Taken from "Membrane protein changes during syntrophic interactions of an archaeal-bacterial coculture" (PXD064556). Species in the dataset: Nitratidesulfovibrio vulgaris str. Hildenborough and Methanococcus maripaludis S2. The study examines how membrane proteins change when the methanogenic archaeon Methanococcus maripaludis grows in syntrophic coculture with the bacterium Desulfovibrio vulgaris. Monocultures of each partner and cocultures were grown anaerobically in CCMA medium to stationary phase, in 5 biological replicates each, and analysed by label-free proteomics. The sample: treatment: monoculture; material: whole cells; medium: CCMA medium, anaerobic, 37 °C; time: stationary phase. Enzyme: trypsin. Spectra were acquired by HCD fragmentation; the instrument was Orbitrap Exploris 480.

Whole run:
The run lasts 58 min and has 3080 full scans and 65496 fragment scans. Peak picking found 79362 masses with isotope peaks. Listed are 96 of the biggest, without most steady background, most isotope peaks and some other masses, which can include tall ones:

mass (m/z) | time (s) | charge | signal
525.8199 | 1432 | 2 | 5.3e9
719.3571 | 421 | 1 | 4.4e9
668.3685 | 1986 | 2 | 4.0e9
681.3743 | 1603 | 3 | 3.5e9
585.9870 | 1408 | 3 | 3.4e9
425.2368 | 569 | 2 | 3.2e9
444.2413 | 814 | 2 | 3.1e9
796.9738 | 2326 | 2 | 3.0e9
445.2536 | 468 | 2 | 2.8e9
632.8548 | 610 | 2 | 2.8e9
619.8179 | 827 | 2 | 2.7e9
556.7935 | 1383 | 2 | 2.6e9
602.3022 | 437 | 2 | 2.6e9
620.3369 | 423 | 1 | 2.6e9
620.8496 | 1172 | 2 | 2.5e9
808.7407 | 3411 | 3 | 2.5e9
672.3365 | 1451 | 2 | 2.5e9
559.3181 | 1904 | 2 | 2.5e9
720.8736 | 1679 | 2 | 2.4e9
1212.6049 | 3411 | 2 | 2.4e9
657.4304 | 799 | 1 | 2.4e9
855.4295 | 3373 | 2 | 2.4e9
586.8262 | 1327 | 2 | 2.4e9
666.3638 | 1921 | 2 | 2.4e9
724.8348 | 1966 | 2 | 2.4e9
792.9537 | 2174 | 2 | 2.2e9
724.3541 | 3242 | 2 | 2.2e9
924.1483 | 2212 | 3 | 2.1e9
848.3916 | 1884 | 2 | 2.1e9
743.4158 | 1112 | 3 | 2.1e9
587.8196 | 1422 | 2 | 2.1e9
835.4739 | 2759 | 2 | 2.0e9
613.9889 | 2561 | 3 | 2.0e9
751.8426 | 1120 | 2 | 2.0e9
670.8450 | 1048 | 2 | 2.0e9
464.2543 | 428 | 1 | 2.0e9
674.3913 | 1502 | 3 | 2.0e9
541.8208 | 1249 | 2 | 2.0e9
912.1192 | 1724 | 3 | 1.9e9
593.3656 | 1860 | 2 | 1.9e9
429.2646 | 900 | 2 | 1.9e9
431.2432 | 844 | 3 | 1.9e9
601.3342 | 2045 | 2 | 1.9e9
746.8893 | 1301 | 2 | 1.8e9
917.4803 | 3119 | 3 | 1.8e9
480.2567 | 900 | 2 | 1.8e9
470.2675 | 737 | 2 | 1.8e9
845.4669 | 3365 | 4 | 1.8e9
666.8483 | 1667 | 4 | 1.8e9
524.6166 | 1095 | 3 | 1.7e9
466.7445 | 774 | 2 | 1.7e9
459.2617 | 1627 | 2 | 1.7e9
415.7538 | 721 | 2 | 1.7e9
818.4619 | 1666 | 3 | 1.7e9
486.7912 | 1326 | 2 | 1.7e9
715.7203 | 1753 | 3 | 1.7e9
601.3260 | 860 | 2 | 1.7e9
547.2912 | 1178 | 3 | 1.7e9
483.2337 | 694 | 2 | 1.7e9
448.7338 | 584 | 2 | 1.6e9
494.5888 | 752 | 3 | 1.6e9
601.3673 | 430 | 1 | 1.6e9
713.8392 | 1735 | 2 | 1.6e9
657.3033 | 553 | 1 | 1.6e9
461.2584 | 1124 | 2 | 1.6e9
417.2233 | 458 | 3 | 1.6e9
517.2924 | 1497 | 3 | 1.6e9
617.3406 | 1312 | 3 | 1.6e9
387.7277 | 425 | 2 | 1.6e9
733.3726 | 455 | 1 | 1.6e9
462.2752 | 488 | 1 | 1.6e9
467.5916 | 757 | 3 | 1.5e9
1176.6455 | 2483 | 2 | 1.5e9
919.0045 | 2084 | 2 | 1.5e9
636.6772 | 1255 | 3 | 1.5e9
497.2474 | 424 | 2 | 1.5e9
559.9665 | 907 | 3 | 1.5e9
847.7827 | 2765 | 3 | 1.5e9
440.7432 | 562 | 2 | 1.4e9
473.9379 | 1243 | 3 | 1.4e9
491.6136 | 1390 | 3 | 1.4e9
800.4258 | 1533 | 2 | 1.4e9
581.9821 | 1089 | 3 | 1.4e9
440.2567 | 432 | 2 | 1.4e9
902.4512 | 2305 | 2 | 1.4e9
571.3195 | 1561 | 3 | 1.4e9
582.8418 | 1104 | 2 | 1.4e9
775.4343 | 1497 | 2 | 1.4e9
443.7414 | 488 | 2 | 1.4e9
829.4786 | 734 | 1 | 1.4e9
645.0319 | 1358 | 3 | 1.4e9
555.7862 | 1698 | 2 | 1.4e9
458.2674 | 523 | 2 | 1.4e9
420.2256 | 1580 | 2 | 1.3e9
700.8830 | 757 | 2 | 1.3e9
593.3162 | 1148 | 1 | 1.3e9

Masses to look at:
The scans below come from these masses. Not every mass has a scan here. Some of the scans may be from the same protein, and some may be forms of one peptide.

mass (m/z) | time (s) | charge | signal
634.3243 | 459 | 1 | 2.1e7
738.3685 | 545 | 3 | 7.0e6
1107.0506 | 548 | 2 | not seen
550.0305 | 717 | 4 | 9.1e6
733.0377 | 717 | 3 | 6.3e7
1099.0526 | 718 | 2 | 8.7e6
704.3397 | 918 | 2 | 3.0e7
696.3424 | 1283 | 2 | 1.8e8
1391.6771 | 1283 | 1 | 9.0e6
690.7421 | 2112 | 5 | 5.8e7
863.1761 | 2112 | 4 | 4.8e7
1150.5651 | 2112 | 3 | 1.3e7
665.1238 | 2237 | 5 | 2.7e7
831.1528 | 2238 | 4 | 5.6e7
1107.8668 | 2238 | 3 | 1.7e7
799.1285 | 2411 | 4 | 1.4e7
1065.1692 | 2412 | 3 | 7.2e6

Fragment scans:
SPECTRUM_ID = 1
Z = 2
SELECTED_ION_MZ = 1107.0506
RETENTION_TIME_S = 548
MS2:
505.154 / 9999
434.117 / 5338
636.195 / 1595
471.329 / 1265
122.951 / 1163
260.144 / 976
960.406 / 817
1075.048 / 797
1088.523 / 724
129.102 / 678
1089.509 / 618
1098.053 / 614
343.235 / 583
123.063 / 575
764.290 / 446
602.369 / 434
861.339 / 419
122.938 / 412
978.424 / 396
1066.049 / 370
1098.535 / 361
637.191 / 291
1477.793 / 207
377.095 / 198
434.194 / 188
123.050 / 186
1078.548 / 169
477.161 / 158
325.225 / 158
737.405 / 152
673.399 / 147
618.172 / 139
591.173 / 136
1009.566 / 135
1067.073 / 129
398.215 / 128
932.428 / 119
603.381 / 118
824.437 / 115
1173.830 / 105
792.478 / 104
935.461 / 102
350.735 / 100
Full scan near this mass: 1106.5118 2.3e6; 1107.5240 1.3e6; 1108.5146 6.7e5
Putative peptide: ETIM[Oxidation]GTSPEIEGKSPNKHNK (very likely)
Ion assignments:
398.22	y3
737.41	y6
824.44	y7
935.46	y17^2+
129.10	y1-18
1075.05	parent-64^2+
1098.05	parent-18^2+
1098.54	parent-17^2+

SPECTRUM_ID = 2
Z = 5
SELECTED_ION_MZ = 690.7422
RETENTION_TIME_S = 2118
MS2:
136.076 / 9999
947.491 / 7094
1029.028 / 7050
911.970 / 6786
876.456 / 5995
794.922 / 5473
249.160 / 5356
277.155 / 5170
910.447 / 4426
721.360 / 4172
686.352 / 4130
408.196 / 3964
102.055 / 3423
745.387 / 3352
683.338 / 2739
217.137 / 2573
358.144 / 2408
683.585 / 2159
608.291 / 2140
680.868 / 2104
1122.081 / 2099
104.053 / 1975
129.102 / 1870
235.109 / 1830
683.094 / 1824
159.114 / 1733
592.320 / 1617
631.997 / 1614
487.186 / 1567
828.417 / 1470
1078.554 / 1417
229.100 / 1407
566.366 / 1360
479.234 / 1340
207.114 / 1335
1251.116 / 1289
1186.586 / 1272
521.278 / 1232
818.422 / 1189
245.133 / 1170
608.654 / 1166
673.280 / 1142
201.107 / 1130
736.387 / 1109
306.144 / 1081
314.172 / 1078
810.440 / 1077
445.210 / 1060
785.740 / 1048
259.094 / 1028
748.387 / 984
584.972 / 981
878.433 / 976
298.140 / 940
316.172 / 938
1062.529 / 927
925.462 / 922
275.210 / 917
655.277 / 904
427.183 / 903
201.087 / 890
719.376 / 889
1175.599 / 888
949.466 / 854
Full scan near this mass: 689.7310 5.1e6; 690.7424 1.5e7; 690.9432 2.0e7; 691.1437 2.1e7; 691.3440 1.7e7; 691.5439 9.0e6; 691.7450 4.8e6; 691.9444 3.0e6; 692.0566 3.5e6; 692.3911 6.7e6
Putative peptide: LYMIAEPMEESVYAAYVEGKLHDEDYKKK (near certain)
Ion assignments:
275.21	y2
566.37	y4
810.44	y6
925.46	y7
1062.53	y8
1175.60	y9
680.87	y11^2+
745.39	y12^2+
794.92	y13^2+
876.46	y14^2+
911.97	y15^2+
947.49	y16^2+
632.00	y16^3+
1029.03	y17^2+
686.35	y17^3+
1078.55	y18^2+
719.38	y18^3+
1122.08	y19^2+
748.39	y19^3+
1186.59	y20^2+
1251.12	y21^2+
910.45	y23^3+
277.16	b2
408.20	b3
521.28	b4
592.32	b5
721.36	b6
818.42	b7
949.47	b8
129.10	y1-18
736.39	y12-18^2+
249.16	a2
201.09	int AE
201.11	int PM-28
207.11	int YA-28
217.14	int MI-28
229.10	int PM
235.11	int YA
245.13	int MI
259.09	int EE
298.14	int AEP
306.14	int YAA
314.17	int IAE
316.17	int MIA
358.14	int EPM
445.21	int MIAE
479.23	int YMIA
487.19	int EPME
102.06	immonium E
104.05	immonium M
136.08	immonium Y

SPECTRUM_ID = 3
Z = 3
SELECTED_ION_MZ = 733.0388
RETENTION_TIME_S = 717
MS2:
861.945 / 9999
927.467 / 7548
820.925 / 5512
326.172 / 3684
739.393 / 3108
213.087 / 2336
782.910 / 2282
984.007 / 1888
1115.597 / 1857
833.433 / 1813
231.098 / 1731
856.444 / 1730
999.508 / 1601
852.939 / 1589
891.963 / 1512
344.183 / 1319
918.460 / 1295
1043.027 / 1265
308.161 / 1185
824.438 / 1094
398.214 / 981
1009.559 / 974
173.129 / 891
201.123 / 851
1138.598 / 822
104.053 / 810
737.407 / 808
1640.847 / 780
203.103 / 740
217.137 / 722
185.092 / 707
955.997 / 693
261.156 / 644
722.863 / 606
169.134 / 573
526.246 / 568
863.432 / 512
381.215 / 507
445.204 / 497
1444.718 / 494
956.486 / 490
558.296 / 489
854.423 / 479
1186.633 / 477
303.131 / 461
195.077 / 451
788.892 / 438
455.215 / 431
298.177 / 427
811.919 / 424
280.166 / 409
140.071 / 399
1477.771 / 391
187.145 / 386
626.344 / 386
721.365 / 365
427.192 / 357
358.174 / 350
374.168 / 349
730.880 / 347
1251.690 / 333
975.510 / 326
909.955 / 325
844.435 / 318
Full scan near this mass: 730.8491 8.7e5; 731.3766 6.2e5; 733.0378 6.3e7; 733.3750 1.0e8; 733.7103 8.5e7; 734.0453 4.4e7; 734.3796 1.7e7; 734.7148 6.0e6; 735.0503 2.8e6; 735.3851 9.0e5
Compared with scan 1, this peptide measures about 15.99 Da lighter. The peaks in common include that scan's y3, y6 and y7. Shifted by that mass, divided by the ion's charge: that scan's y17^2+ to 927.47.
Putative peptide: ETIMGTSPEIEGKSPNKHNK (near certain)
Ion assignments:
261.16	y2
398.21	y3
737.41	y6
824.44	y7
1009.56	y9
1138.60	y10
1251.69	y11
626.34	y11^2+
1477.77	y13
739.39	y13^2+
782.91	y14^2+
833.43	y15^2+
861.95	y16^2+
927.47	y17^2+
984.01	y18^2+
231.10	b2
344.18	b3
730.88	y13-17^2+
852.94	y16-18^2+
918.46	y17-18^2+
213.09	b2-18
326.17	b3-18
203.10	a2
185.09	int SP
104.05	immonium M

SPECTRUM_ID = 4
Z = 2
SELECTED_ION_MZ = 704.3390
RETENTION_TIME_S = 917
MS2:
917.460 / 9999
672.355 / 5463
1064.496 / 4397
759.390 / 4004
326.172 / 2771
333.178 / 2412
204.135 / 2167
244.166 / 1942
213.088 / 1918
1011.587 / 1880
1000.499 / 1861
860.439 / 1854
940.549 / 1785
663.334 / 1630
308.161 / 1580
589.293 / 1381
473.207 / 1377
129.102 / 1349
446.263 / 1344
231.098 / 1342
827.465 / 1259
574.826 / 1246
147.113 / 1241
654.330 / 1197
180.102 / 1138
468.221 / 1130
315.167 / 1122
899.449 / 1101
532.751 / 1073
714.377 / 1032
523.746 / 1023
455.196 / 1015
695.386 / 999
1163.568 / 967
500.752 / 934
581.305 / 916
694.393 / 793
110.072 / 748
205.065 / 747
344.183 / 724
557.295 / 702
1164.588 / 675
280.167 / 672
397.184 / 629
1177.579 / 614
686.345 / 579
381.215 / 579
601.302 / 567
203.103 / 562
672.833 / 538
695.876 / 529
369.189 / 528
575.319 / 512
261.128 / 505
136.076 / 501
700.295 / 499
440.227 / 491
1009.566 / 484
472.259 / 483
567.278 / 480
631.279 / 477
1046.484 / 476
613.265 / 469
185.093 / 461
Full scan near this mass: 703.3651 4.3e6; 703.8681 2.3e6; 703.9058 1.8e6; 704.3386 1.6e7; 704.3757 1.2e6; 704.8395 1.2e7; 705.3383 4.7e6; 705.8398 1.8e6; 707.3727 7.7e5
Relative to scan 3, the neutral mass is about 789.43 Da lighter. The peaks in common include scan 3's b2 and b3. Moved by the same mass, divided by the ion's charge: scan 3's y17^2+ to 532.75 (y10^2+ here), y18^2+ to 589.29 (y11^2+ here).
Putative peptide: ETIM[Oxidation]GTSPEIEGK (near certain)
Ion assignments:
147.11	y1
204.14	y2
333.18	y3
446.26	y4
672.36	y6
759.39	y7
860.44	y8
917.46	y9
1064.50	y10
532.75	y10^2+
1177.58	y11
589.29	y11^2+
231.10	b2
344.18	b3
129.10	y1-18
315.17	y3-18
557.30	y5-18
899.45	y9-18
1000.50	y10-64
1046.48	y10-18
500.75	y10-64^2+
523.75	y10-18^2+
213.09	b2-18
326.17	b3-18
473.21	b4-18
631.28	b6-18
203.10	a2
185.09	int SP
205.07	int M[Oxidation]G
261.13	int IM[Oxidation]

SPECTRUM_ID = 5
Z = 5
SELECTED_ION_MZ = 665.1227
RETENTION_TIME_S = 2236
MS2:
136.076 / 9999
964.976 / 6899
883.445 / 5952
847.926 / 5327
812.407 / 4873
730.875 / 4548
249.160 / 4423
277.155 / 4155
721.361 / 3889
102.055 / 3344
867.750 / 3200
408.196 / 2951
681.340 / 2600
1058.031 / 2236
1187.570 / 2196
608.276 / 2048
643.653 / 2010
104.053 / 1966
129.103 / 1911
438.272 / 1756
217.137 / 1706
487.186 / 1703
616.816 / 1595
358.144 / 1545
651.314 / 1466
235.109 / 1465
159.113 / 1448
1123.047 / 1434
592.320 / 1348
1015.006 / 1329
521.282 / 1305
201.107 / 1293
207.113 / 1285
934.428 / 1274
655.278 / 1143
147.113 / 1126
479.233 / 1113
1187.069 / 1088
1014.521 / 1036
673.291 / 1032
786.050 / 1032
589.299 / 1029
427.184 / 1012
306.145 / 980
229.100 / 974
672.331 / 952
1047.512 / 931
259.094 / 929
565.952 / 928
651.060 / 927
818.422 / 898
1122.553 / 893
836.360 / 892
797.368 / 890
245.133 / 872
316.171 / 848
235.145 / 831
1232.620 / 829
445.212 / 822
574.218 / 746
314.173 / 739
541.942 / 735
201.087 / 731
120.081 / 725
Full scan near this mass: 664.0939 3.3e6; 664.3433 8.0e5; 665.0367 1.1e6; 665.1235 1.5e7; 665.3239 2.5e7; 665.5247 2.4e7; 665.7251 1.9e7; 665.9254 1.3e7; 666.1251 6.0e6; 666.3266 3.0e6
Relative to scan 2, the neutral mass is about 128.10 Da lighter. Shared peaks include scan 2's b2, b3, b4, b5, b6 and b7. Shifted by that mass: scan 2's y2 to 147.11 (y1 here), y4 to 438.27 (y3 here), y7 to 797.37 (y6 here), y8 to 934.43 (y7 here), y9 to 1047.51 (y8 here).
Putative peptide: LYMIAEPMEESVYAAYVEGKLHDEDYKK (near certain)
Ion assignments:
147.11	y1
438.27	y3
797.37	y6
934.43	y7
1047.51	y8
1232.62	y10
616.82	y10^2+
681.34	y11^2+
730.88	y12^2+
812.41	y13^2+
541.94	y13^3+
847.93	y14^2+
883.45	y15^2+
589.30	y15^3+
964.98	y16^2+
643.65	y16^3+
1058.03	y18^2+
1122.55	y19^2+
1187.07	y20^2+
867.75	y22^3+
277.16	b2
408.20	b3
521.28	b4
592.32	b5
721.36	b6
818.42	b7
129.10	y1-18
672.33	y11-18^2+
249.16	a2
201.09	int AE
201.11	int PM-28
207.11	int YA-28
217.14	int MI-28
229.10	int PM
235.11	int YA
245.13	int MI
259.09	int EE
306.15	int YAA
314.17	int IAE
316.17	int MIA
358.14	int EPM
445.21	int MIAE
479.23	int YMIA
487.19	int EPME
574.22	int PMEES
673.29	int PMEESV
102.06	immonium E
104.05	immonium M
136.08	immonium Y
1123.05	y19^2+ iso1
1187.57	y20^2+ iso1

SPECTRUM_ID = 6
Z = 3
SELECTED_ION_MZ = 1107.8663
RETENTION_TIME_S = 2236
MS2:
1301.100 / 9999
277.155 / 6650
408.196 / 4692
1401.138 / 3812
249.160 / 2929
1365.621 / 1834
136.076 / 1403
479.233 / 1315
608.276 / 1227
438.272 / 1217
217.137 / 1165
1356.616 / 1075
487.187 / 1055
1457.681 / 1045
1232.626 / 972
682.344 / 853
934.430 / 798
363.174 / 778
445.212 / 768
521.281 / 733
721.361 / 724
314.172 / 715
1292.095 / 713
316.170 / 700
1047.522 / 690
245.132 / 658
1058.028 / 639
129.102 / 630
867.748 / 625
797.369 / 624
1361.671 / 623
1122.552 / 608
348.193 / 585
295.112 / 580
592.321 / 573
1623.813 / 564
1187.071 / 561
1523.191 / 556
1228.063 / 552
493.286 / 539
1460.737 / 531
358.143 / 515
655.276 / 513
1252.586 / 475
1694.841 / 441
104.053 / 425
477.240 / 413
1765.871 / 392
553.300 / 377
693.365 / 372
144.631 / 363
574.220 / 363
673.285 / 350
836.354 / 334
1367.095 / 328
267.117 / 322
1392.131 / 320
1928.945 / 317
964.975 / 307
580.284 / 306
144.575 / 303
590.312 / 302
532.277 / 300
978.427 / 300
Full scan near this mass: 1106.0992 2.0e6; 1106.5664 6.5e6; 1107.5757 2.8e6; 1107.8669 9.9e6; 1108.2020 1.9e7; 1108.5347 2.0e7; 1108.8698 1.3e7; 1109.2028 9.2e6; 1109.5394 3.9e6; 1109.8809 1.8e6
The same neutral mass as scan 5, at another charge and at about the same time. Recurring here: scan 5's y6, y7, y8, y10, y16^2+, y18^2+, y19^2+ and y20^2+.
Putative peptide: LYMIAEPMEESVYAAYVEGKLHDEDYKK (near certain)
Ion assignments:
438.27	y3
553.30	y4
682.34	y5
797.37	y6
934.43	y7
1047.52	y8
1232.63	y10
1361.67	y11
1460.74	y12
1623.81	y13
1694.84	y14
1765.87	y15
1928.95	y16
964.98	y16^2+
1058.03	y18^2+
1122.55	y19^2+
1187.07	y20^2+
1252.59	y21^2+
1301.10	y22^2+
1365.62	y23^2+
1401.14	y24^2+
1457.68	y25^2+
277.16	b2
408.20	b3
521.28	b4
592.32	b5
721.36	b6
129.10	y1-18
1292.10	y22-18^2+
1356.62	y23-18^2+
249.16	a2
493.29	a4
693.37	a6
217.14	int MI-28
245.13	int MI
267.12	int YM-28
295.11	int YM
314.17	int IAE
316.17	int MIA
358.14	int EPM
445.21	int MIAE
479.23	int YMIA
487.19	int EPME
574.22	int PMEES
673.29	int PMEESV
104.05	immonium M
136.08	immonium Y

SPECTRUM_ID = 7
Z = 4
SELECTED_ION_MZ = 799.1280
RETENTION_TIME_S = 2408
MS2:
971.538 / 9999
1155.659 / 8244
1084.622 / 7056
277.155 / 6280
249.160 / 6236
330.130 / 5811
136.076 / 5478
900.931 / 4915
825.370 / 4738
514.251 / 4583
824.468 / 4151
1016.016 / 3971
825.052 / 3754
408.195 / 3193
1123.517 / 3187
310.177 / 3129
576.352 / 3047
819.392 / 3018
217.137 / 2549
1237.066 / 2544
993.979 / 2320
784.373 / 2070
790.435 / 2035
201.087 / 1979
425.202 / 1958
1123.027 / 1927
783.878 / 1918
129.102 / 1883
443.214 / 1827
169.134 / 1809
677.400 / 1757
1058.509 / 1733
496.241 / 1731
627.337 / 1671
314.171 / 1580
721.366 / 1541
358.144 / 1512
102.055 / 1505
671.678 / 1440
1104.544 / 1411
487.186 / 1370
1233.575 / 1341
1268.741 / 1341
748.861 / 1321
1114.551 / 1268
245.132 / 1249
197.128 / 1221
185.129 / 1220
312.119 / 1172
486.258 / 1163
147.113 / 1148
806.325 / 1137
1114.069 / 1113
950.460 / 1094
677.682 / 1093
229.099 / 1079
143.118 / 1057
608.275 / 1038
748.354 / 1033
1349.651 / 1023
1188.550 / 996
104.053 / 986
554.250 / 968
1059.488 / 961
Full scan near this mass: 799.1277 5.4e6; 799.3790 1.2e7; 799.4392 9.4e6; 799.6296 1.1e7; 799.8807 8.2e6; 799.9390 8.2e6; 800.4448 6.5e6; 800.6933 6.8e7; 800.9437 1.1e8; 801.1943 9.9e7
Against scan 6, this peptide measures about 128.09 Da lighter. Recurring here: that scan's b2, b3 and b6. Moved by the same mass: that scan's y3 to 310.18 (y2 here), y4 to 425.20 (y3 here), y5 to 554.25 (y4 here), y7 to 806.33 (y6 here), y10 to 1104.54 (y9 here).
Putative peptide: LYMIAEPMEESVYAAYVEGKLHDEDYK (near certain)
Ion assignments:
147.11	y1
310.18	y2
425.20	y3
554.25	y4
806.33	y6
1104.54	y9
1233.58	y10
748.35	y12^2+
783.88	y13^2+
819.39	y14^2+
900.93	y15^2+
950.46	y16^2+
993.98	y17^2+
1058.51	y18^2+
1123.03	y19^2+
1188.55	y20^2+
1237.07	y21^2+
825.05	y21^3+
277.16	b2
408.20	b3
721.37	b6
129.10	y1-18
608.28	y10-18^2+
249.16	a2
314.17	int IAE
358.14	int EPM
487.19	int EPME
102.06	immonium E
104.05	immonium M
136.08	immonium Y
748.86	y12^2+ iso1
784.37	y13^2+ iso1
Likely also present: EAEIAIFFTPFGKK, 2+, precursor 799.44. Ions: b2 201.09, b3 330.13, b4 443.21, b5 514.25, y5 576.35, b6 627.34, y6 677.40, y7 824.47, y8 971.54, y9 1084.62, y10 1155.66, y11 1268.74

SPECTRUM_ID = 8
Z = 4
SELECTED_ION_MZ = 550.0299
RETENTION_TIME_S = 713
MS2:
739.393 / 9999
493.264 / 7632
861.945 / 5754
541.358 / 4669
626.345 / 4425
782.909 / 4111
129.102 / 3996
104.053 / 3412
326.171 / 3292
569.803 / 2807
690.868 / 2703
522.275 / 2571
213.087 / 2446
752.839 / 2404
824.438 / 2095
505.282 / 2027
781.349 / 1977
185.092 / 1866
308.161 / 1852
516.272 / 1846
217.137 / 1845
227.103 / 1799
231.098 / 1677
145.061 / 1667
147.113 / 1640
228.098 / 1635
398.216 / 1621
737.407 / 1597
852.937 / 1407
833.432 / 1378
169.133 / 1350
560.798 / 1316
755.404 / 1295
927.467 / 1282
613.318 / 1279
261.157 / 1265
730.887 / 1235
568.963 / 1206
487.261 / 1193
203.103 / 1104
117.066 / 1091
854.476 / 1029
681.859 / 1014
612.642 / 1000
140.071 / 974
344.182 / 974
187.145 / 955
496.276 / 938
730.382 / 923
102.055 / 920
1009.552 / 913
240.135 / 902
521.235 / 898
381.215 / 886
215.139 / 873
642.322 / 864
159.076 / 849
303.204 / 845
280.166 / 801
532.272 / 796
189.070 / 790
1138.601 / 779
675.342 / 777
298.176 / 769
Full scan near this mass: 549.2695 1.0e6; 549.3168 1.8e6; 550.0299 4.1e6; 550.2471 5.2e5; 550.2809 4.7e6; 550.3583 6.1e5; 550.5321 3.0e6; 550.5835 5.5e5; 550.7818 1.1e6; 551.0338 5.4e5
Same neutral mass as scan 3, in a different charge state and at about the same time. The peaks in common include scan 3's y9, y10, y11^2+, y13^2+, y14^2+, y15^2+, y16^2+ and y17^2+.
Putative peptide: ETIMGTSPEIEGKSPNKHNK (near certain)
Ion assignments:
147.11	y1
261.16	y2
398.22	y3
737.41	y6
824.44	y7
1009.55	y9
505.28	y9^2+
1138.60	y10
569.80	y10^2+
626.35	y11^2+
690.87	y12^2+
739.39	y13^2+
493.26	y13^3+
782.91	y14^2+
522.28	y14^3+
833.43	y15^2+
861.95	y16^2+
927.47	y17^2+
231.10	b2
344.18	b3
129.10	y1-18
496.28	y9-18^2+
560.80	y10-18^2+
681.86	y12-18^2+
730.38	y13-18^2+
852.94	y16-18^2+
213.09	b2-18
326.17	b3-18
102.06	a1
203.10	a2
159.08	int GT
185.09	int SP
187.15	int TI-28
189.07	int MG
215.14	int TI
227.10	int PE
104.05	immonium M
730.89	y13-18^2+ iso1

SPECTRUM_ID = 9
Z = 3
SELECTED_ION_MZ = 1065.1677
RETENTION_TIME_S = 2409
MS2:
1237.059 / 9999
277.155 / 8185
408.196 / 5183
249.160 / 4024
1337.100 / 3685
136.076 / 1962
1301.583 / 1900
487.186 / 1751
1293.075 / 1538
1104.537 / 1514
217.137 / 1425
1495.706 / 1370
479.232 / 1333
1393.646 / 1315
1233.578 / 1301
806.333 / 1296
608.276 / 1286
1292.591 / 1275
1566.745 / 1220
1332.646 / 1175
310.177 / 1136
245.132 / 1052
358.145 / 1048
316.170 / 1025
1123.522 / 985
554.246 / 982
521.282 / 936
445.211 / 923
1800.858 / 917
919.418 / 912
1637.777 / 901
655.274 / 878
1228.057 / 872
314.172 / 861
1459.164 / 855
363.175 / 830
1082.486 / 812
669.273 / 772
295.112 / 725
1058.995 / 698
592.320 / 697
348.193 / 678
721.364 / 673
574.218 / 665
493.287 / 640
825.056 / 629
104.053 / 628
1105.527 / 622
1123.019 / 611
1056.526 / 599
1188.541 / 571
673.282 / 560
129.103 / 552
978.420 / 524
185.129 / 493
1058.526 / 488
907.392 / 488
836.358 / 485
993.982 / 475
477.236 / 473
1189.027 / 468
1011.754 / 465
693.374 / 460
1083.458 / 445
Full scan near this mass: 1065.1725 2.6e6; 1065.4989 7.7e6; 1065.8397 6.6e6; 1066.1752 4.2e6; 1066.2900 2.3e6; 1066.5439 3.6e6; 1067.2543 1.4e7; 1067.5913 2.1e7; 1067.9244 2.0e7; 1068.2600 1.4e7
The same neutral mass as scan 7, at another charge and at about the same time. The peaks in common include that scan's y4, y6, y9, y10, y17^2+, y19^2+, y20^2+ and y21^2+.
Putative peptide: LYMIAEPMEESVYAAYVEGKLHDEDYK (near certain)
Ion assignments:
310.18	y2
554.25	y4
669.27	y5
806.33	y6
919.42	y7
1104.54	y9
1233.58	y10
1332.65	y11
1495.71	y12
1566.75	y13
1637.78	y14
1800.86	y15
993.98	y17^2+
1123.02	y19^2+
1188.54	y20^2+
1237.06	y21^2+
1301.58	y22^2+
1337.10	y23^2+
1459.16	y25^2+
277.16	b2
408.20	b3
521.28	b4
592.32	b5
721.36	b6
1393.65	b12
129.10	y1-18
1228.06	y21-18^2+
1292.59	y22-18^2+
1293.08	y22-17^2+
249.16	a2
493.29	a4
185.13	int IA
217.14	int MI-28
245.13	int MI
295.11	int YM
314.17	int IAE
316.17	int MIA
358.15	int EPM
445.21	int MIAE
479.23	int YMIA
487.19	int EPME
574.22	int PMEES
104.05	immonium M
136.08	immonium Y
1123.52	y19^2+ iso1

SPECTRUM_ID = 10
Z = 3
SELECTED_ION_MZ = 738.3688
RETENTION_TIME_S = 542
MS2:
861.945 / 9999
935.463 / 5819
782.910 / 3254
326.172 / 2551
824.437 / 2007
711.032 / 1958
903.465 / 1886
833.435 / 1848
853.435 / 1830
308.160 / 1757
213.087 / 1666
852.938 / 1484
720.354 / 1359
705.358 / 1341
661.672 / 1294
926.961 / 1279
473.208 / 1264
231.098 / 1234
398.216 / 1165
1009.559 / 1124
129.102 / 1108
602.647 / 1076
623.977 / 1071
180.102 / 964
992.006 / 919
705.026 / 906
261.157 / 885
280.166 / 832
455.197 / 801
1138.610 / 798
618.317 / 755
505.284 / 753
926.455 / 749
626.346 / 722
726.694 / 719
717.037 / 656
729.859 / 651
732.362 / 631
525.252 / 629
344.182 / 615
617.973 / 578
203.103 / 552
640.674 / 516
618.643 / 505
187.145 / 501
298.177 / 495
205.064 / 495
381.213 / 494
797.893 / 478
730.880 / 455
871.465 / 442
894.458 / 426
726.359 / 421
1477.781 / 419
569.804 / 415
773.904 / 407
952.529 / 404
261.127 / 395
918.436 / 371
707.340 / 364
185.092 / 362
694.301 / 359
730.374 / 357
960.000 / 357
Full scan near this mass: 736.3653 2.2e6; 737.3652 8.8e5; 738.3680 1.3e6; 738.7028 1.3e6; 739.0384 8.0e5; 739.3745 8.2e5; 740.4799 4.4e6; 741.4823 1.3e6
The same neutral mass as scan 1, in a different charge state and at about the same time. The peaks in common include scan 1's y3, y7 and y17^2+.
Putative peptide: ETIM[Oxidation]GTSPEIEGKSPNKHNK (near certain)
Ion assignments:
261.16	y2
398.22	y3
824.44	y7
952.53	y8
1009.56	y9
505.28	y9^2+
1138.61	y10
569.80	y10^2+
626.35	y11^2+
1477.78	y13
782.91	y14^2+
833.44	y15^2+
861.95	y16^2+
935.46	y17^2+
623.98	y17^3+
992.01	y18^2+
661.67	y18^3+
231.10	b2
344.18	b3
129.10	y1-18
730.88	y13-17^2+
773.90	y14-18^2+
852.94	y16-18^2+
853.44	y16-17^2+
903.47	y17-64^2+
926.46	y17-18^2+
960.00	y18-64^2+
213.09	b2-18
326.17	b3-18
473.21	b4-18
203.10	a2
717.04	parent-64^3+
732.36	parent-18^3+
185.09	int SP
205.06	int M[Oxidation]G
261.13	int IM[Oxidation]
926.96	y17-18^2+ iso1

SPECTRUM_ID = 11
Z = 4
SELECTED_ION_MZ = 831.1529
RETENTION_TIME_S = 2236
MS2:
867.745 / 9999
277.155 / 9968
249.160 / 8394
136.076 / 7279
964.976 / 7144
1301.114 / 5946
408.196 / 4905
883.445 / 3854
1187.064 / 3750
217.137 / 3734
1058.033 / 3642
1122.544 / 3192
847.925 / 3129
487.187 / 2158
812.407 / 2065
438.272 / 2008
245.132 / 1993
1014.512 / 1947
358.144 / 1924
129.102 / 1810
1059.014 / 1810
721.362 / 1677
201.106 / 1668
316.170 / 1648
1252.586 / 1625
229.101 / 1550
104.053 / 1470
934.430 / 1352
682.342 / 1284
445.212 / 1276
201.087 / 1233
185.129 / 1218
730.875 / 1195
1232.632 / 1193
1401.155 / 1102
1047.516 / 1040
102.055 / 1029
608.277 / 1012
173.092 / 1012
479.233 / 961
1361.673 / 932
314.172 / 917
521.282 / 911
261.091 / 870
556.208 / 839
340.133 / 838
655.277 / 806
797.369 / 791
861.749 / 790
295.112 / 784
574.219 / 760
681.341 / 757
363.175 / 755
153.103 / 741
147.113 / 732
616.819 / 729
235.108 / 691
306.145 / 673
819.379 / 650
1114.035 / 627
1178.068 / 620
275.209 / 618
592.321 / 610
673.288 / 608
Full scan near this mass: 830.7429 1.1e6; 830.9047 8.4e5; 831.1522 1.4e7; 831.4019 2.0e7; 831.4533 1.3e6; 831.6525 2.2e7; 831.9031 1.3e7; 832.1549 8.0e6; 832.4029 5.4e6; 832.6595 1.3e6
The same neutral mass as scan 5, in a different charge state and at about the same time. Recurring here: scan 5's y13^2+, y14^2+, y15^2+, y16^2+, y18^2+, y19^2+, y20^2+ and y22^3+.
Putative peptide: LYMIAEPMEESVYAAYVEGKLHDEDYKK (near certain)
Ion assignments:
147.11	y1
275.21	y2
438.27	y3
682.34	y5
797.37	y6
934.43	y7
1047.52	y8
1232.63	y10
616.82	y10^2+
1361.67	y11
681.34	y11^2+
730.88	y12^2+
812.41	y13^2+
847.93	y14^2+
883.45	y15^2+
964.98	y16^2+
1014.51	y17^2+
1058.03	y18^2+
1122.54	y19^2+
1187.06	y20^2+
1252.59	y21^2+
1301.11	y22^2+
867.75	y22^3+
1401.16	y24^2+
277.16	b2
408.20	b3
521.28	b4
592.32	b5
721.36	b6
129.10	y1-18
1114.04	y19-17^2+
1178.07	y20-18^2+
249.16	a2
173.09	int AE-28
185.13	int IA
201.09	int AE
201.11	int PM-28
217.14	int MI-28
229.10	int PM
235.11	int YA
245.13	int MI
261.09	int ME
295.11	int YM
306.15	int YAA
314.17	int IAE
316.17	int MIA
340.13	int EPM-18
358.14	int EPM
445.21	int MIAE
479.23	int YMIA
487.19	int EPME
574.22	int PMEES
673.29	int PMEESV
102.06	immonium E
104.05	immonium M
136.08	immonium Y

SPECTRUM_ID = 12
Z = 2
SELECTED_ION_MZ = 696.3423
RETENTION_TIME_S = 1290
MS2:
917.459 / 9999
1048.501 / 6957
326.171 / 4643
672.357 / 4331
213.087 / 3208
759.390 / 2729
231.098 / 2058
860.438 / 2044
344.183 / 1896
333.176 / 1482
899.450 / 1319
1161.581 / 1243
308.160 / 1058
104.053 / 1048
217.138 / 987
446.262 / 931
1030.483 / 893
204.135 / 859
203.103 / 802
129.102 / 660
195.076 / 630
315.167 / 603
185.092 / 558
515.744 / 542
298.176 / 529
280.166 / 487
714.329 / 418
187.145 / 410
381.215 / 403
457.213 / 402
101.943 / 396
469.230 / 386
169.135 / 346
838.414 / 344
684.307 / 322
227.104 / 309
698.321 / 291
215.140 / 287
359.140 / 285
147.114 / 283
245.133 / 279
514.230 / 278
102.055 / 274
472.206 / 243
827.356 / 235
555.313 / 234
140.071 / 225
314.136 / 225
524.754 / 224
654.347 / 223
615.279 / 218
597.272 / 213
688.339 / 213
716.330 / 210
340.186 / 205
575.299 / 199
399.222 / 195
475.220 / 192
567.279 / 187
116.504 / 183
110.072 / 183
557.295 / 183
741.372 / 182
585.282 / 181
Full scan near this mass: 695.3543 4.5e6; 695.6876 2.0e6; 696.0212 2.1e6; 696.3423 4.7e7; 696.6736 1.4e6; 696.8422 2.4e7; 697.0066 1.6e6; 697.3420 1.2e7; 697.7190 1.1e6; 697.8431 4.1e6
Relative to scan 4, the neutral mass is about 15.99 Da lighter. Shared peaks include scan 4's y1, y2, y3, y4, y6, y7, y8 and y9. Moved by the same mass, divided by the ion's charge: that scan's y10 to 1048.50, y10^2+ to 524.75, y11 to 1161.58.
Putative peptide: ETIMGTSPEIEGK (near certain)
Ion assignments:
147.11	y1
204.14	y2
333.18	y3
446.26	y4
575.30	y5
672.36	y6
759.39	y7
860.44	y8
917.46	y9
1048.50	y10
524.75	y10^2+
1161.58	y11
231.10	b2
344.18	b3
475.22	b4
129.10	y1-18
315.17	y3-18
557.30	y5-18
654.35	y6-18
741.37	y7-18
899.45	y9-18
1030.48	y10-18
515.74	y10-18^2+
213.09	b2-18
326.17	b3-18
457.21	b4-18
514.23	b5-18
615.28	b6-18
102.06	a1
203.10	a2
185.09	int SP
187.15	int TI-28
215.14	int TI
217.14	int IM-28
227.10	int PE
245.13	int IM
314.14	int SPE
340.19	int PEI
469.23	int PEIE
104.05	immonium M

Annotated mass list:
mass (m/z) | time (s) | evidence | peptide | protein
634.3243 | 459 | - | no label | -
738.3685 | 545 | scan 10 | ETIM[Oxidation]GTSPEIEGKSPNKHNK | fusA
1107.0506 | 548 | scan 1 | ETIM[Oxidation]GTSPEIEGKSPNKHNK | fusA
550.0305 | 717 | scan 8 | ETIMGTSPEIEGKSPNKHNK | fusA
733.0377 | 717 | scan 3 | ETIMGTSPEIEGKSPNKHNK | fusA
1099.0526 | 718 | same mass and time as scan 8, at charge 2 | ETIMGTSPEIEGKSPNKHNK | fusA
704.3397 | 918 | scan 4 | ETIM[Oxidation]GTSPEIEGK | fusA
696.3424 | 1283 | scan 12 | ETIMGTSPEIEGK | fusA
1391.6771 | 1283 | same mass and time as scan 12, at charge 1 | ETIMGTSPEIEGK | fusA
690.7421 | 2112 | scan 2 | LYMIAEPMEESVYAAYVEGKLHDEDYKKK | fusA
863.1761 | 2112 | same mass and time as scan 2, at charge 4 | LYMIAEPMEESVYAAYVEGKLHDEDYKKK | fusA
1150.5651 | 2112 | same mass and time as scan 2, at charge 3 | LYMIAEPMEESVYAAYVEGKLHDEDYKKK | fusA
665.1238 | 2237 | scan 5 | LYMIAEPMEESVYAAYVEGKLHDEDYKK | fusA
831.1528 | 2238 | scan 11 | LYMIAEPMEESVYAAYVEGKLHDEDYKK | fusA
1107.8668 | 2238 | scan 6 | LYMIAEPMEESVYAAYVEGKLHDEDYKK | fusA
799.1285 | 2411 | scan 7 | LYMIAEPMEESVYAAYVEGKLHDEDYK | fusA
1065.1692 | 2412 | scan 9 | LYMIAEPMEESVYAAYVEGKLHDEDYK | fusA

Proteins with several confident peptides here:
- Scans 1, 2, 3, 4, 5, 6, 7, 8, 9, 10, 11 and 12: 5 peptides of Elongation factor 2 (fusA, Q6LXI2). These scans cover residues 471-519 of its 727 residues.